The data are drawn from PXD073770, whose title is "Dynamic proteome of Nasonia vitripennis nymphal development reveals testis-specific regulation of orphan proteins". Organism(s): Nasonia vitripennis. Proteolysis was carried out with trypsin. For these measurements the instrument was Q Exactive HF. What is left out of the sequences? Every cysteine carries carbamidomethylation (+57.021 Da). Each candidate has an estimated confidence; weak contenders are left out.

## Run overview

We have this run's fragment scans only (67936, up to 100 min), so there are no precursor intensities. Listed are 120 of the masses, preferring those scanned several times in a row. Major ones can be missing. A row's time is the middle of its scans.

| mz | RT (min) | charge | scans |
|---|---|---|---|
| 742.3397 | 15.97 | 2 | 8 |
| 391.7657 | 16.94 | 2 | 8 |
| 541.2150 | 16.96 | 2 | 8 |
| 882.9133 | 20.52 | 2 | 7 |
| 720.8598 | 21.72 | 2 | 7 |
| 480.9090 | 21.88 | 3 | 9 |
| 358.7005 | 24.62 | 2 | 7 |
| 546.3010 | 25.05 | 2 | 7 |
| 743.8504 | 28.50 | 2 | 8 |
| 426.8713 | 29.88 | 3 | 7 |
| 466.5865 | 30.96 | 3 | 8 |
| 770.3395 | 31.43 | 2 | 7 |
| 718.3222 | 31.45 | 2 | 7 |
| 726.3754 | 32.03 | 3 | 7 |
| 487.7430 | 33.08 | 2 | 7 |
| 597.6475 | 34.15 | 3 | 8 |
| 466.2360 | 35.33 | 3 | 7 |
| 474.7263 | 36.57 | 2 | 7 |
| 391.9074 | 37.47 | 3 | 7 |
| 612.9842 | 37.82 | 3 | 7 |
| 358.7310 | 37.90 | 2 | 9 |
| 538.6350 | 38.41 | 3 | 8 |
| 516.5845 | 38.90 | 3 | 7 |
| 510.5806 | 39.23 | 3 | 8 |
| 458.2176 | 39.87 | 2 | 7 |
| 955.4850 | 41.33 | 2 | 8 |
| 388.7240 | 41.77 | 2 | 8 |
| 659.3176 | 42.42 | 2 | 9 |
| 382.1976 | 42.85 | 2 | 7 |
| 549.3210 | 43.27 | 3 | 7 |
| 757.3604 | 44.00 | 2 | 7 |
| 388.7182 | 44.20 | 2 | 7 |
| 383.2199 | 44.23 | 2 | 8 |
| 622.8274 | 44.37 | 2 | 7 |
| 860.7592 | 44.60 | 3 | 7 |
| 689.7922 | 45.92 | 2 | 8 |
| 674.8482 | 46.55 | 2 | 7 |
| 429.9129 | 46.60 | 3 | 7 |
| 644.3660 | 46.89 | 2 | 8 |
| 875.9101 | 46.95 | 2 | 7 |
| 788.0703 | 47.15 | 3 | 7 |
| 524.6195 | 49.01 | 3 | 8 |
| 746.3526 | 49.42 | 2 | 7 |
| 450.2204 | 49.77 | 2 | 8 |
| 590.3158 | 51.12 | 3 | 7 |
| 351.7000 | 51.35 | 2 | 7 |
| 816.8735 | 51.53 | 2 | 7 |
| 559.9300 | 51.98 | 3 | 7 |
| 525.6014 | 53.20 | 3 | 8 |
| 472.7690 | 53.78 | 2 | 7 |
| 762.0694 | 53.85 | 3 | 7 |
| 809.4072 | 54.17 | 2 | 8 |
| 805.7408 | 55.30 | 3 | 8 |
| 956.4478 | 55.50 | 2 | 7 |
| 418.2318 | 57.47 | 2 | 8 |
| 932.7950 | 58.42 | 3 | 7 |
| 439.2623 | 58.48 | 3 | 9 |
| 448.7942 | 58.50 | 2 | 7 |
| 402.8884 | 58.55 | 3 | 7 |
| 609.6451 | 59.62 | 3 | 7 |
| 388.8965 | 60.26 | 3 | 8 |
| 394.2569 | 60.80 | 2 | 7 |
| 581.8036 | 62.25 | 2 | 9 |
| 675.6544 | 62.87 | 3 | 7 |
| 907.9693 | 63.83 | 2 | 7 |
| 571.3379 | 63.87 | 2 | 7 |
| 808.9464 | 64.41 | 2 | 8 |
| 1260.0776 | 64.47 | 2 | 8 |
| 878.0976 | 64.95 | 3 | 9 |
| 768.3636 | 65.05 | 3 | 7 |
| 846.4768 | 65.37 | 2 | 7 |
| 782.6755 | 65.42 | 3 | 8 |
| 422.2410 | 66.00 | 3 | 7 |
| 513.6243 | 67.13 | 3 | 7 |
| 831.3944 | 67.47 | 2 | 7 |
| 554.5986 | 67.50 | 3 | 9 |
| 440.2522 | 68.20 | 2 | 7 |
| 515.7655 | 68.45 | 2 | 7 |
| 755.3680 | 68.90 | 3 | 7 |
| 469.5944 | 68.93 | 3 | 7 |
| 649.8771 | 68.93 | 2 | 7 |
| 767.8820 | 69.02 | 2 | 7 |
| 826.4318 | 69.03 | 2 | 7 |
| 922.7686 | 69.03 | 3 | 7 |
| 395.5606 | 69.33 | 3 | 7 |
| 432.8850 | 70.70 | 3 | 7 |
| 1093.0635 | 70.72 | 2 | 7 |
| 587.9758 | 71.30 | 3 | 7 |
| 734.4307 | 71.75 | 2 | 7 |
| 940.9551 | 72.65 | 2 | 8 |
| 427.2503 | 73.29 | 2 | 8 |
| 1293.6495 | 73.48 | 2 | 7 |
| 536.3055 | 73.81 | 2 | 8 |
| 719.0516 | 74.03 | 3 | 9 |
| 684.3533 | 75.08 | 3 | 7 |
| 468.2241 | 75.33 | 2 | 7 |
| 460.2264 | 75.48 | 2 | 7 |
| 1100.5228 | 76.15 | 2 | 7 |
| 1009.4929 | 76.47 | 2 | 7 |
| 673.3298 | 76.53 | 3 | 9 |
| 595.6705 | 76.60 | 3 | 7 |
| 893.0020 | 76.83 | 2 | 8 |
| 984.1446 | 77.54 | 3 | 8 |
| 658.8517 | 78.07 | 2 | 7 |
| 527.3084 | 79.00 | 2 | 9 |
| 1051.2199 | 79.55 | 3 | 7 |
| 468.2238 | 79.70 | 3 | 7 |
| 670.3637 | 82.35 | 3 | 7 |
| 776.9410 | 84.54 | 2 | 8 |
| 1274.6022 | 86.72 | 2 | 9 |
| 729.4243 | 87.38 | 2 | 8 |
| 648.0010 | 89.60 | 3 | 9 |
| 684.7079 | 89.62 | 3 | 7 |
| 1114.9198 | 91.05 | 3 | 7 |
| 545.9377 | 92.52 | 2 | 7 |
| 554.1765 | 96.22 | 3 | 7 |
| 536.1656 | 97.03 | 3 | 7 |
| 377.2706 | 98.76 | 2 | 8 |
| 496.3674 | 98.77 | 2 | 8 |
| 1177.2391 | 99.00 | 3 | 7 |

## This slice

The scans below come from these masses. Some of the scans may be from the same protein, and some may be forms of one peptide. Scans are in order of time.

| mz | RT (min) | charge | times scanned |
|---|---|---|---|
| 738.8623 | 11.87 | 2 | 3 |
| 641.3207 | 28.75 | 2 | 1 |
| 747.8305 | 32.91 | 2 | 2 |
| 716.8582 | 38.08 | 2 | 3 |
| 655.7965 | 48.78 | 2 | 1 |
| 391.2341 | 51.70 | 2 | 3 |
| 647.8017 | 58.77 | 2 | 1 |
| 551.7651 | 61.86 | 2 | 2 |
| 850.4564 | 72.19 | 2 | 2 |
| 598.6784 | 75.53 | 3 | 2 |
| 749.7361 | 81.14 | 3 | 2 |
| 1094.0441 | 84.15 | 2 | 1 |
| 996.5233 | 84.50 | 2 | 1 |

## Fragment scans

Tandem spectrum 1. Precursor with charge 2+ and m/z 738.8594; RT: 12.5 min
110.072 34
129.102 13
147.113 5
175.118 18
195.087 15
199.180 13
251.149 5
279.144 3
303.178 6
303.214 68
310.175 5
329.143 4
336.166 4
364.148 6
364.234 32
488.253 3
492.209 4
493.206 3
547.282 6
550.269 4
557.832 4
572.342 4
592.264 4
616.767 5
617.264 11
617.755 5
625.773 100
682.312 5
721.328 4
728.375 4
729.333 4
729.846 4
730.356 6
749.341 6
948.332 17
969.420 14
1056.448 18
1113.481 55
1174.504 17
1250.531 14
Peptide candidates:
#1 IIHGSGYSDEDKR	confident, 99%
Protein: Guanine nucleotide-binding protein subunit alpha (A0A7M7QJB5)
Peak labels: 175.118 y(1), 303.214 y(2), 547.282 y(4), 749.341 y(6), 969.420 y(8), 1056.448 y(9), 1113.481 y(10), 1250.531 y(11), 625.773 y(11)^2, 682.312 y(12)^2, 364.234 b(3), 728.375 b(7), 1174.504 b(11), 616.767 y(11)-18^2, 617.264 y(11)-17^2, 199.180 a(2), 729.846 precursor-18^2, 195.087 HG internal, 251.149 IH internal, 110.072 imm. H

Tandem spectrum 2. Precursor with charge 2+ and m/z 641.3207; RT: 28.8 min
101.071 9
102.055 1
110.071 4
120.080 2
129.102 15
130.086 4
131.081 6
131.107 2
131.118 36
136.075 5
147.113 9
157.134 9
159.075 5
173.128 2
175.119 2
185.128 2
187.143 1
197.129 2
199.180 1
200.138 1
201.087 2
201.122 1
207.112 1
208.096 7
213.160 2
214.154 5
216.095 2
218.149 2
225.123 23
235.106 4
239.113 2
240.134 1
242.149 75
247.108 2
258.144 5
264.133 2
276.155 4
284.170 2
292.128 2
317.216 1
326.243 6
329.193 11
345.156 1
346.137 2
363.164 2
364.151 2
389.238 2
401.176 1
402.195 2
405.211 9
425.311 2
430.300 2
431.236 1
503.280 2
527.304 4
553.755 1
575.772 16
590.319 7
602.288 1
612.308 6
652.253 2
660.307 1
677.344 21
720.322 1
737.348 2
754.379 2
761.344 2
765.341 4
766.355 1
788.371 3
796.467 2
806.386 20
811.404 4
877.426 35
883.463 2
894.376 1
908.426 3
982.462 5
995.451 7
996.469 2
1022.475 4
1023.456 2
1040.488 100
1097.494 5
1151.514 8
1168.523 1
Peptide candidates:
#1 IQYAESSNIEK	confident, 99%
Protein: Guanine nucleotide-binding protein subunit alpha (A0A7M7QJB5)
Peak labels: 147.113 y(1), 276.155 y(2), 389.238 y(3), 503.280 y(4), 590.319 y(5), 677.344 y(6), 806.386 y(7), 877.426 y(8), 1040.488 y(9), 242.149 b(2), 405.211 b(3), 129.102 y(1)-18, 130.086 y(1)-17, 258.144 y(2)-18, 788.371 y(7)-18, 1022.475 y(9)-18, 1023.456 y(9)-17, 1151.514 y(10)-17, 575.772 y(10)-18^2, 225.123 b(2)-17, 761.344 b(7)-18, 214.154 a(2), 201.087 AE internal, 207.112 YA-28 internal, 235.106 YA internal, 264.133 QY-28 internal, 292.128 QY internal, 346.137 YAE-18 internal, 363.164 QYA internal, 364.151 YAE internal, 402.195 SSNI internal, 101.071 imm. Q, 102.055 imm. E, 136.075 imm. Y
Probable co-eluting peptide: SAQSFTNDFHK (2+, m/z 641.30): 159.075 b(2), 284.170 y(2), 431.236 y(3), 660.307 y(5), 908.426 y(7), 995.451 y(8)

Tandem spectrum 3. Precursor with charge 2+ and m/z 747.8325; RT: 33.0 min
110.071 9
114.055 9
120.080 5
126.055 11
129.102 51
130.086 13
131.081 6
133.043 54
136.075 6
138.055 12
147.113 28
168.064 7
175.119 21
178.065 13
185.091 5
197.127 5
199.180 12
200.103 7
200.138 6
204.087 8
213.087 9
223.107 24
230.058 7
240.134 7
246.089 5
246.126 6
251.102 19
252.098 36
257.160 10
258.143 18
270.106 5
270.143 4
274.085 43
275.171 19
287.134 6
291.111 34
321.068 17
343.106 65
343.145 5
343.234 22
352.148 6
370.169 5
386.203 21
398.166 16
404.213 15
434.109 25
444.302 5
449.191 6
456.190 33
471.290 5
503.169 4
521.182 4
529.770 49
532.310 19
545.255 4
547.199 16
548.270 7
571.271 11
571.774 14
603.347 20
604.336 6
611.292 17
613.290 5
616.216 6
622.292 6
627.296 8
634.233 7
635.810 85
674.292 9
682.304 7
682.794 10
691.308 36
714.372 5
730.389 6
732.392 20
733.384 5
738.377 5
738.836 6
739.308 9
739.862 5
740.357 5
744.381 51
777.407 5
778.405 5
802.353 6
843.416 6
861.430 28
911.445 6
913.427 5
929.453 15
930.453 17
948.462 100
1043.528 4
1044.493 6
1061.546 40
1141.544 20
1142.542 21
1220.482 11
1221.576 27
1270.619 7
Peptide candidates:
#1 (ac)-ACCLSEEAKEQK	confident, 99%
Protein: Guanine nucleotide-binding protein subunit alpha (A0A7M7QJB5)
Peak labels: 147.113 y(1), 275.171 y(2), 404.213 y(3), 532.310 y(4), 603.347 y(5), 732.392 y(6), 861.430 y(7), 948.462 y(8), 1061.546 y(9), 1221.576 y(10), 611.292 y(10)^2, 691.308 y(11)^2, 114.055 b(1), 274.085 b(2), 547.199 b(4), 634.233 b(5), 1220.482 b(10), 129.102 y(1)-18, 130.086 y(1)-17, 257.160 y(2)-18, 258.143 y(2)-17, 386.203 y(3)-18, 714.372 y(6)-18, 843.416 y(7)-18, 930.453 y(8)-18, 1043.528 y(9)-18, 682.304 y(11)-18^2, 682.794 y(11)-17^2, 616.216 b(5)-18, 246.089 a(2), 521.182 CCLS internal, 133.043 imm. C(cam)
Probable co-eluting peptide: SYTPDGQPVVCNR (2+, m/z 746.85): 175.119 y(1), 251.102 b(2), 352.148 b(3), 449.191 y(3), 744.381 y(6), 1044.493 b(10), 1141.544 y(10)

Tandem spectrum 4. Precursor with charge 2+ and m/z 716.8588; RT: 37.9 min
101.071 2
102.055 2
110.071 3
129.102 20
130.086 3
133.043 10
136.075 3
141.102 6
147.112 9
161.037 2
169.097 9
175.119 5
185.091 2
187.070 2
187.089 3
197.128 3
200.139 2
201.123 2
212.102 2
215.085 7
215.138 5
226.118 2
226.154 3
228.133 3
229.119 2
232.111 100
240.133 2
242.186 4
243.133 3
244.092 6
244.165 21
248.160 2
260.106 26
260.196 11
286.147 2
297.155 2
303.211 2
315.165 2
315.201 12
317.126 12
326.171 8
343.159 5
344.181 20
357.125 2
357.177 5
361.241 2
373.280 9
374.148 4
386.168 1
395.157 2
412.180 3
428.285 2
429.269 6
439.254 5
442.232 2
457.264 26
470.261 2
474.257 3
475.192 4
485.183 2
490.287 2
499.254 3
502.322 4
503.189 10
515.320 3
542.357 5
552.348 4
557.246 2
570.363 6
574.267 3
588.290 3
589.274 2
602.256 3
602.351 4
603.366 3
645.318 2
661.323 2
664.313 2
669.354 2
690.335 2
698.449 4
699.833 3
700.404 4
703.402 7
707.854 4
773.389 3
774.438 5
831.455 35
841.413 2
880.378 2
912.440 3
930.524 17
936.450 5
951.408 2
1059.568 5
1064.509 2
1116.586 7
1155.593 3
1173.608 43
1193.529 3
Peptide candidates:
#1 CVGGEVGATSSLAPK	confident, 99%
Protein: Large ribosomal subunit protein uL11 (100117287, A0A7M7GFI7)
Peak labels: 147.112 y(1), 244.165 y(2), 315.201 y(3), 428.285 y(4), 515.320 y(5), 602.351 y(6), 703.402 y(7), 774.438 y(8), 831.455 y(9), 930.524 y(10), 1059.568 y(11), 1116.586 y(12), 1173.608 y(13), 260.106 b(2), 317.126 b(3), 374.148 b(4), 503.189 b(5), 602.256 b(6), 129.102 y(1)-18, 130.086 y(1)-17, 226.154 y(2)-18, 1155.593 y(13)-18, 485.183 b(5)-18, 133.043 a(1), 232.111 a(2), 475.192 a(5), 574.267 a(6), 707.854 precursor-18^2, 141.102 AP-28 internal, 169.097 AP internal, 187.070 GE internal, 201.123 SL internal, 228.133 VGA internal, 229.119 EV internal, 244.092 GGE internal, 343.159 VGGE internal, 357.177 EVGA internal, 102.055 imm. E

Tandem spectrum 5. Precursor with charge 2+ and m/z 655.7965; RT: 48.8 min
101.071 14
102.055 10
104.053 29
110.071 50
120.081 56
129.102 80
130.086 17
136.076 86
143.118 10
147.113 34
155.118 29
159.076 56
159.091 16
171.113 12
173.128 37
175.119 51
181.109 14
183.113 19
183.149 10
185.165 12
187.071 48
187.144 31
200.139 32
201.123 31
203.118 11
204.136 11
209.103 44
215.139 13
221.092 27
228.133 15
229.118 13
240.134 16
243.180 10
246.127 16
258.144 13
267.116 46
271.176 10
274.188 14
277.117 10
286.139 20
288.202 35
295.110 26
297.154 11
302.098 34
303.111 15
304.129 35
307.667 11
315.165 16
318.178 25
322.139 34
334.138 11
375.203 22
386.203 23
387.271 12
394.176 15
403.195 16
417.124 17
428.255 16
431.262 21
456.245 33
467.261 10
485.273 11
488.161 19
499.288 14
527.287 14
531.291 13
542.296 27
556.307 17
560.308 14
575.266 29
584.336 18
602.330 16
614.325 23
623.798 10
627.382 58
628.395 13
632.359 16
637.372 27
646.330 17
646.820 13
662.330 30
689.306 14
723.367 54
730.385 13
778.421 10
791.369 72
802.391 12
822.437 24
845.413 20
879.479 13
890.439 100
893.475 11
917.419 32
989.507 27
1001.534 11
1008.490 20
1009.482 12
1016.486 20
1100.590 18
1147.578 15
Peptide candidates:
#1 DADDAVYELNGK picked at isotope +1	fairly confident, 90%
Peak labels: 147.113 y(1), 204.136 y(2), 318.178 y(3), 431.262 y(4), 560.308 y(5), 723.367 y(6), 822.437 y(7), 893.475 y(8), 1008.490 y(9), 187.071 b(2), 302.098 b(3), 417.124 b(4), 488.161 b(5), 129.102 y(1)-18, 130.086 y(1)-17, 542.296 y(5)-18, 159.076 a(2), 286.139 DAV internal, 102.055 imm. E, 136.076 imm. Y
Probable co-eluting peptide: YGTVVECDIVR (2+, m/z 655.82): 175.119 y(1), 221.092 b(2), 274.188 y(2), 322.139 b(3), 387.271 y(3), 662.330 y(5), 791.369 y(6), 890.439 y(7), 989.507 y(8), 1147.578 y(10)

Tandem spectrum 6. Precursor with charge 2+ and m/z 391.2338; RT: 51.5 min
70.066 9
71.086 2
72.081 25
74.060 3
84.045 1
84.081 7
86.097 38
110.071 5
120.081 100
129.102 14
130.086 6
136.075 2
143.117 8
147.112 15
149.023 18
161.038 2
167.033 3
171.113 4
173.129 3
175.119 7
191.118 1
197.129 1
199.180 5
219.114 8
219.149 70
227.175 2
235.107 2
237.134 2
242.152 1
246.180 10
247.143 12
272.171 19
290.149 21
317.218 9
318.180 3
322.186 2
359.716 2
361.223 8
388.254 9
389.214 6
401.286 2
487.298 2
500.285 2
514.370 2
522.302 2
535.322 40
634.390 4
Peptide candidates:
#1 FVFAAVK	confident, 99%
Protein: Guanine nucleotide-binding protein subunit alpha (A0A7M7QJB5)
Peak labels: 147.112 y(1), 246.180 y(2), 317.218 y(3), 388.254 y(4), 535.322 y(5), 634.390 y(6), 247.143 b(2), 129.102 y(1)-18, 130.086 y(1)-17, 219.149 a(2), 143.117 AV-28 internal, 171.113 AV internal, 191.118 FA-28 internal, 219.114 FA internal, 290.149 FAA internal, 318.180 VFA internal, 389.214 VFAA internal, 72.081 imm. V, 84.081 imm. K-17, 120.081 imm. F

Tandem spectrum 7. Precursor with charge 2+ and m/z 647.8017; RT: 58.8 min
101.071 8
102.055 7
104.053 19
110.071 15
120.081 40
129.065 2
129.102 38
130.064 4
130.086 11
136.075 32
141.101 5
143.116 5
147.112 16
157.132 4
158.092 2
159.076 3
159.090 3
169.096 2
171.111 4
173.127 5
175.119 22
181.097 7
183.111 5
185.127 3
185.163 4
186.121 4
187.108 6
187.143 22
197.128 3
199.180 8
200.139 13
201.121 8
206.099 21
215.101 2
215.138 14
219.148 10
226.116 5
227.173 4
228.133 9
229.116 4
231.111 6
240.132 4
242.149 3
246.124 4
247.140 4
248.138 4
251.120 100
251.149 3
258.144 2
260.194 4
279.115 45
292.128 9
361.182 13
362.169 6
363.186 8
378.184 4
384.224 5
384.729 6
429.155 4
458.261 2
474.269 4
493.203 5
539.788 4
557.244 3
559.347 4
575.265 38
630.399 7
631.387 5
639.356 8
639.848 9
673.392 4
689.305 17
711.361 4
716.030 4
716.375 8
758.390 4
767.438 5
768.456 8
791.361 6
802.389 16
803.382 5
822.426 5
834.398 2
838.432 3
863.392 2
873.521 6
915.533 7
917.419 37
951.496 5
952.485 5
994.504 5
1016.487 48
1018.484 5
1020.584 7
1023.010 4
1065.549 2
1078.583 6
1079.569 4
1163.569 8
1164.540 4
Peptide candidates:
#1 MFVDLNPDSEK	confident, 99%
Protein: Guanine nucleotide-binding protein subunit alpha (A0A7M7QJB5)
Peak labels: 147.112 y(1), 363.186 y(3), 575.265 y(5), 689.305 y(6), 802.389 y(7), 917.419 y(8), 1016.487 y(9), 279.115 b(2), 378.184 b(3), 129.102 y(1)-18, 130.086 y(1)-17, 258.144 y(2)-18, 251.120 a(2), 187.108 VD-28 internal, 200.139 LN-28 internal, 201.121 DL-28 internal, 215.101 VD internal, 228.133 LN internal, 229.116 DL internal, 362.169 FVD internal, 102.055 imm. E, 104.053 imm. M, 120.081 imm. F

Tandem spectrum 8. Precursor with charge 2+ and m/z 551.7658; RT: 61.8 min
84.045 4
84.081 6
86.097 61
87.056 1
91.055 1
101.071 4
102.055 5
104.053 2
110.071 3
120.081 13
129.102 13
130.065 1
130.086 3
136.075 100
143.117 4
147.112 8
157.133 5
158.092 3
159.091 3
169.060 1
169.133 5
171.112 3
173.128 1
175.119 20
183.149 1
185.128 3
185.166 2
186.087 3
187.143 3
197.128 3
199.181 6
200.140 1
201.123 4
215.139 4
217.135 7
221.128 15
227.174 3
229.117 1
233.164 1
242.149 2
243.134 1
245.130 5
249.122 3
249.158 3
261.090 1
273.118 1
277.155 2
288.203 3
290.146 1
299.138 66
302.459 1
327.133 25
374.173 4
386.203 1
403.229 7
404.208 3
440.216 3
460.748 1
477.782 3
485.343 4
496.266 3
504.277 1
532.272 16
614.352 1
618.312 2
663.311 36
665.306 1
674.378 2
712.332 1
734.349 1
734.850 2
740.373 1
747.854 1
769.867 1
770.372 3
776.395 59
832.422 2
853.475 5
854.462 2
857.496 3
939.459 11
Peptide candidates:
#1 YYLMEIDR	confident, 99%
Protein: Guanine nucleotide-binding protein subunit alpha (A0A7M7QJB5)
Peak labels: 175.119 y(1), 290.146 y(2), 403.229 y(3), 532.272 y(4), 663.311 y(5), 776.395 y(6), 939.459 y(7), 327.133 b(2), 440.216 b(3), 158.092 y(1)-17, 273.118 y(2)-17, 386.203 y(3)-17, 299.138 a(2), 201.123 ID-28 internal, 215.139 EI-28 internal, 217.135 LM-28 internal, 229.117 ID internal, 243.134 EI internal, 245.130 LM internal, 249.158 YL-28 internal, 261.090 ME internal, 277.155 YL internal, 374.173 LME internal, 84.045 imm. E-18, 86.097 imm. L/I, 102.055 imm. E, 104.053 imm. M, 136.075 imm. Y

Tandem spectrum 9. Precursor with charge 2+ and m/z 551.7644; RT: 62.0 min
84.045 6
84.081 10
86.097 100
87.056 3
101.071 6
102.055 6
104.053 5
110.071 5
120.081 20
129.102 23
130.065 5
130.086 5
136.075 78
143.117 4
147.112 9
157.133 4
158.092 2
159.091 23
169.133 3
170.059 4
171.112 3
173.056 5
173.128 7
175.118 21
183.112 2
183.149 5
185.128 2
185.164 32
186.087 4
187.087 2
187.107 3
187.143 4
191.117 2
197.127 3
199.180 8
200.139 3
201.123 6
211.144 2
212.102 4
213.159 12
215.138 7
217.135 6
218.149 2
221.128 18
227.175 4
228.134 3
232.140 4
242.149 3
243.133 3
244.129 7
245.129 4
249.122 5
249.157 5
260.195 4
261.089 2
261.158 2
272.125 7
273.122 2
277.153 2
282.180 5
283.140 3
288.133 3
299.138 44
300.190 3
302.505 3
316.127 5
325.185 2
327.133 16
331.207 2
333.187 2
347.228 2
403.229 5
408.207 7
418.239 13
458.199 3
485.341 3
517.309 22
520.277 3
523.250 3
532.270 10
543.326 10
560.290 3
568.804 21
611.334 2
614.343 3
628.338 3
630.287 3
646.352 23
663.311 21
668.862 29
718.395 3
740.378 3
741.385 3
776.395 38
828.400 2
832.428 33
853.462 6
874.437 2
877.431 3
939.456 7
Same precursor as scan 8 and at about the same time. The peaks in common include that scan's b(2), y(1), y(3), y(4), y(5), y(6) and y(7).
Peptide candidates:
#1 YYLMEIDR	confident, 99%
Protein: Guanine nucleotide-binding protein subunit alpha (A0A7M7QJB5)
Peak labels: 175.118 y(1), 403.229 y(3), 532.270 y(4), 663.311 y(5), 776.395 y(6), 939.456 y(7), 327.133 b(2), 158.092 y(1)-17, 273.122 y(2)-17, 299.138 a(2), 84.045 imm. E-18, 86.097 imm. L/I, 102.055 imm. E, 104.053 imm. M, 136.075 imm. Y

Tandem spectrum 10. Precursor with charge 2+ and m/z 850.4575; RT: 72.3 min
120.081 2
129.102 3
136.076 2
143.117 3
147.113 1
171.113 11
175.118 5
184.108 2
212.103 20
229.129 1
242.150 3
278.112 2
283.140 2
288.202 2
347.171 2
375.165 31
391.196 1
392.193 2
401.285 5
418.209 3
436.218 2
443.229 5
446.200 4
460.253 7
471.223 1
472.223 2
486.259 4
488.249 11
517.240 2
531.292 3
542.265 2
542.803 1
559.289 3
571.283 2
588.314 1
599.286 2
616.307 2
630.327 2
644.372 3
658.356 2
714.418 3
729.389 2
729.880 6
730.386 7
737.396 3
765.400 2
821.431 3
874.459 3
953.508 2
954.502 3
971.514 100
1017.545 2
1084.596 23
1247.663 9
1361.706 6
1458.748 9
Peptide candidates:
#1 VAAPNYLPTEQDILR	confident, 99%
Protein: Guanine nucleotide-binding protein subunit alpha (A0A7M7QJB5)
Peak labels: 175.118 y(1), 288.202 y(2), 401.285 y(3), 644.372 y(5), 874.459 y(7), 971.514 y(8), 486.259 y(8)^2, 1084.596 y(9), 542.803 y(9)^2, 1247.663 y(10), 1361.706 y(11), 1458.748 y(12), 729.880 y(12)^2, 765.400 y(13)^2, 171.113 b(2), 242.150 b(3), 616.307 b(6), 729.389 b(7), 953.508 y(8)-18, 436.218 b(5)-17, 599.286 b(6)-17, 143.117 a(2), 588.314 a(6), 184.108 PN-28 internal, 212.103 PN internal, 278.112 NY internal, 283.140 APN internal, 375.165 PNY internal, 391.196 NYL internal, 446.200 APNY internal, 488.249 PNYL internal, 136.076 imm. Y, 730.386 y(12)^2+i

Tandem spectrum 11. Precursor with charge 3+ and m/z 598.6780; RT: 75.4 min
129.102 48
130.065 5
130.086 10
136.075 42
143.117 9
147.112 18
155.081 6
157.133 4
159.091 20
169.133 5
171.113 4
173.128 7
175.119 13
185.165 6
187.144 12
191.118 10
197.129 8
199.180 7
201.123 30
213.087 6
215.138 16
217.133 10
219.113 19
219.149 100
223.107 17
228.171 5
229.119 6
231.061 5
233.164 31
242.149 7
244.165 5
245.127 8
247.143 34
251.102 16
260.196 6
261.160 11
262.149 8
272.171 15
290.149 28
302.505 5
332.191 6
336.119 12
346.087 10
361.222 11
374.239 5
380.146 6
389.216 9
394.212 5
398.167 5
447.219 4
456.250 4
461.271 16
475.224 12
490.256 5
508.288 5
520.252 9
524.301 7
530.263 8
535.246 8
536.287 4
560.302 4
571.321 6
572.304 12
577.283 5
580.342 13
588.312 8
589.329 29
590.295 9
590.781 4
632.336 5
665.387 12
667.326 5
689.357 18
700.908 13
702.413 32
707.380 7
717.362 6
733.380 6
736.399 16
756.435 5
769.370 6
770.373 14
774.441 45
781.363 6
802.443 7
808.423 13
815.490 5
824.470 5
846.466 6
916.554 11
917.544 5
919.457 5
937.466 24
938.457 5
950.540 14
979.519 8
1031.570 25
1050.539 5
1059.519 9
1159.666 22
Peptide candidates:
#1 FVFAAVKDTILQSNLK	confident, 99%
Protein: Guanine nucleotide-binding protein subunit alpha (A0A7M7QJB5)
Peak labels: 147.112 y(1), 260.196 y(2), 374.239 y(3), 461.271 y(4), 589.329 y(5), 702.413 y(6), 815.490 y(7), 1031.570 y(9), 1159.666 y(10), 580.342 y(10)^2, 665.387 y(12)^2, 700.908 y(13)^2, 774.441 y(14)^2, 247.143 b(2), 394.212 b(3), 536.287 b(5), 979.519 b(9), 129.102 y(1)-18, 130.086 y(1)-17, 571.321 y(5)-18, 572.304 y(5)-17, 219.149 a(2), 508.288 a(5), 242.149 AAV internal, 290.149 FAA internal, 389.216 VFAA internal

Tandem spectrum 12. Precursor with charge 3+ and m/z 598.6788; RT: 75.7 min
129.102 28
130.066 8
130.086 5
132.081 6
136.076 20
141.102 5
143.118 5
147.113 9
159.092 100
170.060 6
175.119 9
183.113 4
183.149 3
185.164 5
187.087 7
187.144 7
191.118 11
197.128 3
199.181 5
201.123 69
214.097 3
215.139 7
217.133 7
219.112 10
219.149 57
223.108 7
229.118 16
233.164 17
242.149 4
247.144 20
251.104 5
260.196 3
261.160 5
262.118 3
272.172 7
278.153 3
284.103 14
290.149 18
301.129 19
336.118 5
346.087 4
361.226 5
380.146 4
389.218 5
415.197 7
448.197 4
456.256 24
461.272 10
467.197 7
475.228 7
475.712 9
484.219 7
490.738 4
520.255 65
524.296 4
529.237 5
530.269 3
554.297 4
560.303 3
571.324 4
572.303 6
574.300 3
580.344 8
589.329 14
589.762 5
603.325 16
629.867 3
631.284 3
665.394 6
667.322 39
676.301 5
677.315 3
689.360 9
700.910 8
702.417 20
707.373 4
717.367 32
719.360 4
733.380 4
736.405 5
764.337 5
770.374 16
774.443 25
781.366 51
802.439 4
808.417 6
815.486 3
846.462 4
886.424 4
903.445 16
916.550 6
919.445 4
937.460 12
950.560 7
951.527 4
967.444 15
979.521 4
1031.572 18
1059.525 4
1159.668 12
Same precursor as scan 11 and at about the same time. The peaks in common include scan 11's y(5), y(6), y(9), y(10), y(10)^2, y(12)^2, y(13)^2 and y(14)^2.
Peptide candidates:
#1 FVFAAVKDTILQSNLK	confident, 99%
Protein: Guanine nucleotide-binding protein subunit alpha (A0A7M7QJB5)
Peak labels: 147.113 y(1), 260.196 y(2), 461.272 y(4), 589.329 y(5), 702.417 y(6), 916.550 y(8), 1031.572 y(9), 1159.668 y(10), 580.344 y(10)^2, 629.867 y(11)^2, 665.394 y(12)^2, 700.910 y(13)^2, 774.443 y(14)^2, 247.144 b(2), 979.521 b(9), 129.102 y(1)-18, 130.086 y(1)-17, 571.324 y(5)-18, 572.303 y(5)-17, 219.149 a(2), 951.527 a(9), 242.149 AAV internal, 290.149 FAA internal, 389.218 VFAA internal
Probable co-eluting peptide: DLWNFPM(ox)TR (2+, m/z 598.28): 175.119 y(1), 229.118 b(2), 415.197 b(3), 520.255 y(4), 529.237 b(4), 667.322 y(5), 781.366 y(6), 967.444 y(7)

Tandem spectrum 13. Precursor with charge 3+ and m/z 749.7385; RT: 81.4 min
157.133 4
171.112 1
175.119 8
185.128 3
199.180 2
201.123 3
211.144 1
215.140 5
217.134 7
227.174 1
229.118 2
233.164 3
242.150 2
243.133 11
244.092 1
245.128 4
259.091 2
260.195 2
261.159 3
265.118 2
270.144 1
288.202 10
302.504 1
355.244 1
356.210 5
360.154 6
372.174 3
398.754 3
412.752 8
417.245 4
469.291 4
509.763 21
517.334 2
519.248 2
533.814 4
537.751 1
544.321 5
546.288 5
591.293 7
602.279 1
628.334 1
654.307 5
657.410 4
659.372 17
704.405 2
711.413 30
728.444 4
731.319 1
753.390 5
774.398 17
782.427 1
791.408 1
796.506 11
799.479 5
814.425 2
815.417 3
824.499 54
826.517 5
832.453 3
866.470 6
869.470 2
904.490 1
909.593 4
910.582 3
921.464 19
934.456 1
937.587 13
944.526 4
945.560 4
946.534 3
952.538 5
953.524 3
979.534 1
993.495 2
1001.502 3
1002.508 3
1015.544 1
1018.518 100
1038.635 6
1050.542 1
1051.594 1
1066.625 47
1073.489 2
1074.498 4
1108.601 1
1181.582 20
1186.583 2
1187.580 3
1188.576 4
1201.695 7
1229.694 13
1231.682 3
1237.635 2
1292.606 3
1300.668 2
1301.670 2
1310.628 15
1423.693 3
Peptide candidates:
#1 VRVPTTGIIEYPFDLEEIR	confident, 99%
Protein: Guanine nucleotide-binding protein subunit alpha (A0A7M7QJB5)
Peak labels: 175.119 y(1), 288.202 y(2), 417.245 y(3), 546.288 y(4), 659.372 y(5), 774.398 y(6), 921.464 y(7), 1018.518 y(8), 509.763 y(8)^2, 1181.582 y(9), 591.293 y(9)^2, 1310.628 y(10), 1423.693 y(11), 355.244 b(3), 711.413 b(7), 356.210 b(7)^2, 824.499 b(8), 412.752 b(8)^2, 937.587 b(9), 469.291 b(9)^2, 1066.625 b(10), 533.814 b(10)^2, 1229.694 b(11), 1001.502 y(8)-17, 1292.606 y(10)-18, 796.506 a(8), 1038.635 a(10), 1201.695 a(11), 171.112 GI internal, 199.180 II-28 internal, 201.123 DL-28 internal, 215.140 IE-28 internal, 217.134 PF-28 internal, 227.174 II internal, 229.118 DL internal, 243.133 IE internal, 245.128 PF internal, 259.091 EE internal, 360.154 PFD internal, 372.174 LEE internal, 602.279 PFDLE internal, 731.319 PFDLEE internal, 1002.508 y(8)-17+i

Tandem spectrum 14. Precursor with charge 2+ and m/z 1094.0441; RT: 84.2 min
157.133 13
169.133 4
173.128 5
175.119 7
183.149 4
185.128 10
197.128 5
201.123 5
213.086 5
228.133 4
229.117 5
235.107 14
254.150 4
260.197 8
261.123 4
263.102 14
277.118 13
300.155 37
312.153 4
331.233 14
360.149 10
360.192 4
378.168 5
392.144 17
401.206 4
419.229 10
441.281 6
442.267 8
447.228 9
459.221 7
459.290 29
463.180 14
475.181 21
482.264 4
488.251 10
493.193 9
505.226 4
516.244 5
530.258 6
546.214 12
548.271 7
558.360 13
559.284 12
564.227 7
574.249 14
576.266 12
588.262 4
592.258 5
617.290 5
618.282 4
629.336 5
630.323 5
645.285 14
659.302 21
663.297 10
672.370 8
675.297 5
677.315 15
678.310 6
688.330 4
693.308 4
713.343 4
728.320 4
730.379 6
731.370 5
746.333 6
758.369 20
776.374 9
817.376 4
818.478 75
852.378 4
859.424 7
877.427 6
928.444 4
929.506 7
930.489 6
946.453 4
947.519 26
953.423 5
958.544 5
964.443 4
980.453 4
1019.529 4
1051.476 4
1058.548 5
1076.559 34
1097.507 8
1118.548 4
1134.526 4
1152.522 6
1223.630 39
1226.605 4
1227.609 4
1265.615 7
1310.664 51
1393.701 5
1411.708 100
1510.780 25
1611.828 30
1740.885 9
Peptide candidates:
#1 AIDFETVTSFEEPYVQAIK	confident, 99%
Protein: Guanine nucleotide-binding protein subunit alpha (A0A7M7QJB5)
Peak labels: 260.197 y(2), 331.233 y(3), 459.290 y(4), 558.360 y(5), 818.478 y(7), 947.519 y(8), 1076.559 y(9), 1223.630 y(10), 1310.664 y(11), 1411.708 y(12), 1510.780 y(13), 1611.828 y(14), 185.128 b(2), 300.155 b(3), 447.228 b(4), 576.266 b(5), 677.315 b(6), 776.374 b(7), 877.427 b(8), 441.281 y(4)-18, 442.267 y(4)-17, 929.506 y(8)-18, 930.489 y(8)-17, 1393.701 y(12)-18, 659.302 b(6)-18, 758.369 b(7)-18, 859.424 b(8)-18, 946.453 b(9)-18, 157.133 a(2), 419.229 a(4), 548.271 a(5), 173.128 TV-28 internal, 201.123 TV internal, 228.133 VQ internal, 229.117 ID internal, 235.107 SF internal, 261.123 PY internal, 263.102 DF internal, 277.118 FE internal, 360.192 PYV internal, 378.168 FET internal, 392.144 DFE internal, 488.251 PYVQ internal, 493.193 DFET internal, 505.226 IDFE internal, 559.284 PYVQA internal, 672.370 PYVQAI internal

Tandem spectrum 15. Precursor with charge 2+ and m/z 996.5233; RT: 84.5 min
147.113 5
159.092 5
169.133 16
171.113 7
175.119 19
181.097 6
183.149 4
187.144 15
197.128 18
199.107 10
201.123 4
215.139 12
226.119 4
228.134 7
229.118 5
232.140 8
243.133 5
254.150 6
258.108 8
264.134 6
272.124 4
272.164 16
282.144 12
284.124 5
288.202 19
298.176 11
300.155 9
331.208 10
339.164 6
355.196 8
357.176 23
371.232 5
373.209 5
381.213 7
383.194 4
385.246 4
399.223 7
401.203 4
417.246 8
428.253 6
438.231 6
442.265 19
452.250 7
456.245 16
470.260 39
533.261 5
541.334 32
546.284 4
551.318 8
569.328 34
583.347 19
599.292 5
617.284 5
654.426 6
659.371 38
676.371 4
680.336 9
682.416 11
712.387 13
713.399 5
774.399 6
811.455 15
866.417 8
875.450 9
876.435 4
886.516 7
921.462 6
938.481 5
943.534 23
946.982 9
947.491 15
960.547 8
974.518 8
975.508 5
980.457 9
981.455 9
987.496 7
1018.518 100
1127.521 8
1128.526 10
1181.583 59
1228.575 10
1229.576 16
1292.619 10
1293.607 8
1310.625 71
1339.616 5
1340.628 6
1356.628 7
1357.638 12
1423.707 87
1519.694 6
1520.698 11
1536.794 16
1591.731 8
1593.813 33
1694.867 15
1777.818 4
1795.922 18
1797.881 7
Compared with scan 13, the neutral mass is about 255.16 Da lighter. The peaks in common include scan 13's y(4), y(5), y(6), y(7), y(8), y(9), y(10) and y(11). Moved by the same mass: that scan's b(7) to 456.245 (b(5) here), b(8) to 569.328 (b(6) here), b(9) to 682.416 (b(7) here), b(10) to 811.455 (b(8) here), b(11) to 974.518 (b(9) here).
Peptide candidates:
#1 VPTTGIIEYPFDLEEIR	confident, 99%
Protein: Guanine nucleotide-binding protein subunit alpha (A0A7M7QJB5)
Peak labels: 175.119 y(1), 288.202 y(2), 417.246 y(3), 546.284 y(4), 659.371 y(5), 774.399 y(6), 921.462 y(7), 1018.518 y(8), 1181.583 y(9), 1310.625 y(10), 1423.707 y(11), 1536.794 y(12), 1593.813 y(13), 1694.867 y(14), 1795.922 y(15), 946.982 y(16)^2, 197.128 b(2), 298.176 b(3), 399.223 b(4), 456.245 b(5), 569.328 b(6), 682.416 b(7), 811.455 b(8), 974.518 b(9), 1292.619 y(10)-18, 1293.607 y(10)-17, 381.213 b(4)-18, 438.231 b(5)-18, 551.318 b(6)-18, 169.133 a(2), 541.334 a(6), 171.113 GI internal, 181.097 PT-18 internal, 199.107 PT internal, 201.123 DL-28 internal, 215.139 IE-28 internal, 229.118 DL internal, 243.133 IE internal, 282.144 PTT-18 internal, 300.155 PTT internal, 357.176 PTTG internal, 373.209 TTGI internal, 385.246 TGII internal, 470.260 PTTGI internal, 583.347 PTTGII internal, 947.491 y(16)^2+i

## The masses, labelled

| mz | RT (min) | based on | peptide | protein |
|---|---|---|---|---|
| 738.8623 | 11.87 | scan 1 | IIHGSGYSDEDKR | Guanine nucleotide-binding protein subunit alpha (A0A7M7QJB5) |
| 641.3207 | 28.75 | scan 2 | IQYAESSNIEK | Guanine nucleotide-binding protein subunit alpha (A0A7M7QJB5) |
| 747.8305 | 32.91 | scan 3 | (ac)-ACCLSEEAKEQK | Guanine nucleotide-binding protein subunit alpha (A0A7M7QJB5) |
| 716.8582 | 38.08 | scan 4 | CVGGEVGATSSLAPK | Large ribosomal subunit protein uL11 (A0A7M7GFI7) |
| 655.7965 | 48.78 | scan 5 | DADDAVYELNGK picked at isotope +1 | - |
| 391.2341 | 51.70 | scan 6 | FVFAAVK | Guanine nucleotide-binding protein subunit alpha (A0A7M7QJB5) |
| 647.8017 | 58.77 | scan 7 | MFVDLNPDSEK | Guanine nucleotide-binding protein subunit alpha (A0A7M7QJB5) |
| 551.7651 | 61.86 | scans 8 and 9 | YYLMEIDR | Guanine nucleotide-binding protein subunit alpha (A0A7M7QJB5) |
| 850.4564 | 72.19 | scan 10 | VAAPNYLPTEQDILR | Guanine nucleotide-binding protein subunit alpha (A0A7M7QJB5) |
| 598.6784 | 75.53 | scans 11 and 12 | FVFAAVKDTILQSNLK | Guanine nucleotide-binding protein subunit alpha (A0A7M7QJB5) |
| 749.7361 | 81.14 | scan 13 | VRVPTTGIIEYPFDLEEIR | Guanine nucleotide-binding protein subunit alpha (A0A7M7QJB5) |
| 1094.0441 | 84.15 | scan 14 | AIDFETVTSFEEPYVQAIK | Guanine nucleotide-binding protein subunit alpha (A0A7M7QJB5) |
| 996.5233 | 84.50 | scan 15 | VPTTGIIEYPFDLEEIR | Guanine nucleotide-binding protein subunit alpha (A0A7M7QJB5) |

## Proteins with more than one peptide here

- Scans 1, 2, 3, 6, 7, 8, 9, 10, 11, 12, 13, 14 and 15: 11 peptides of Guanine nucleotide-binding protein subunit alpha (A0A7M7QJB5). These scans cover residues 2-13, 55-67, 93-103, 109-127, 153-194, 349-359 and 376-391 of its 396 residues.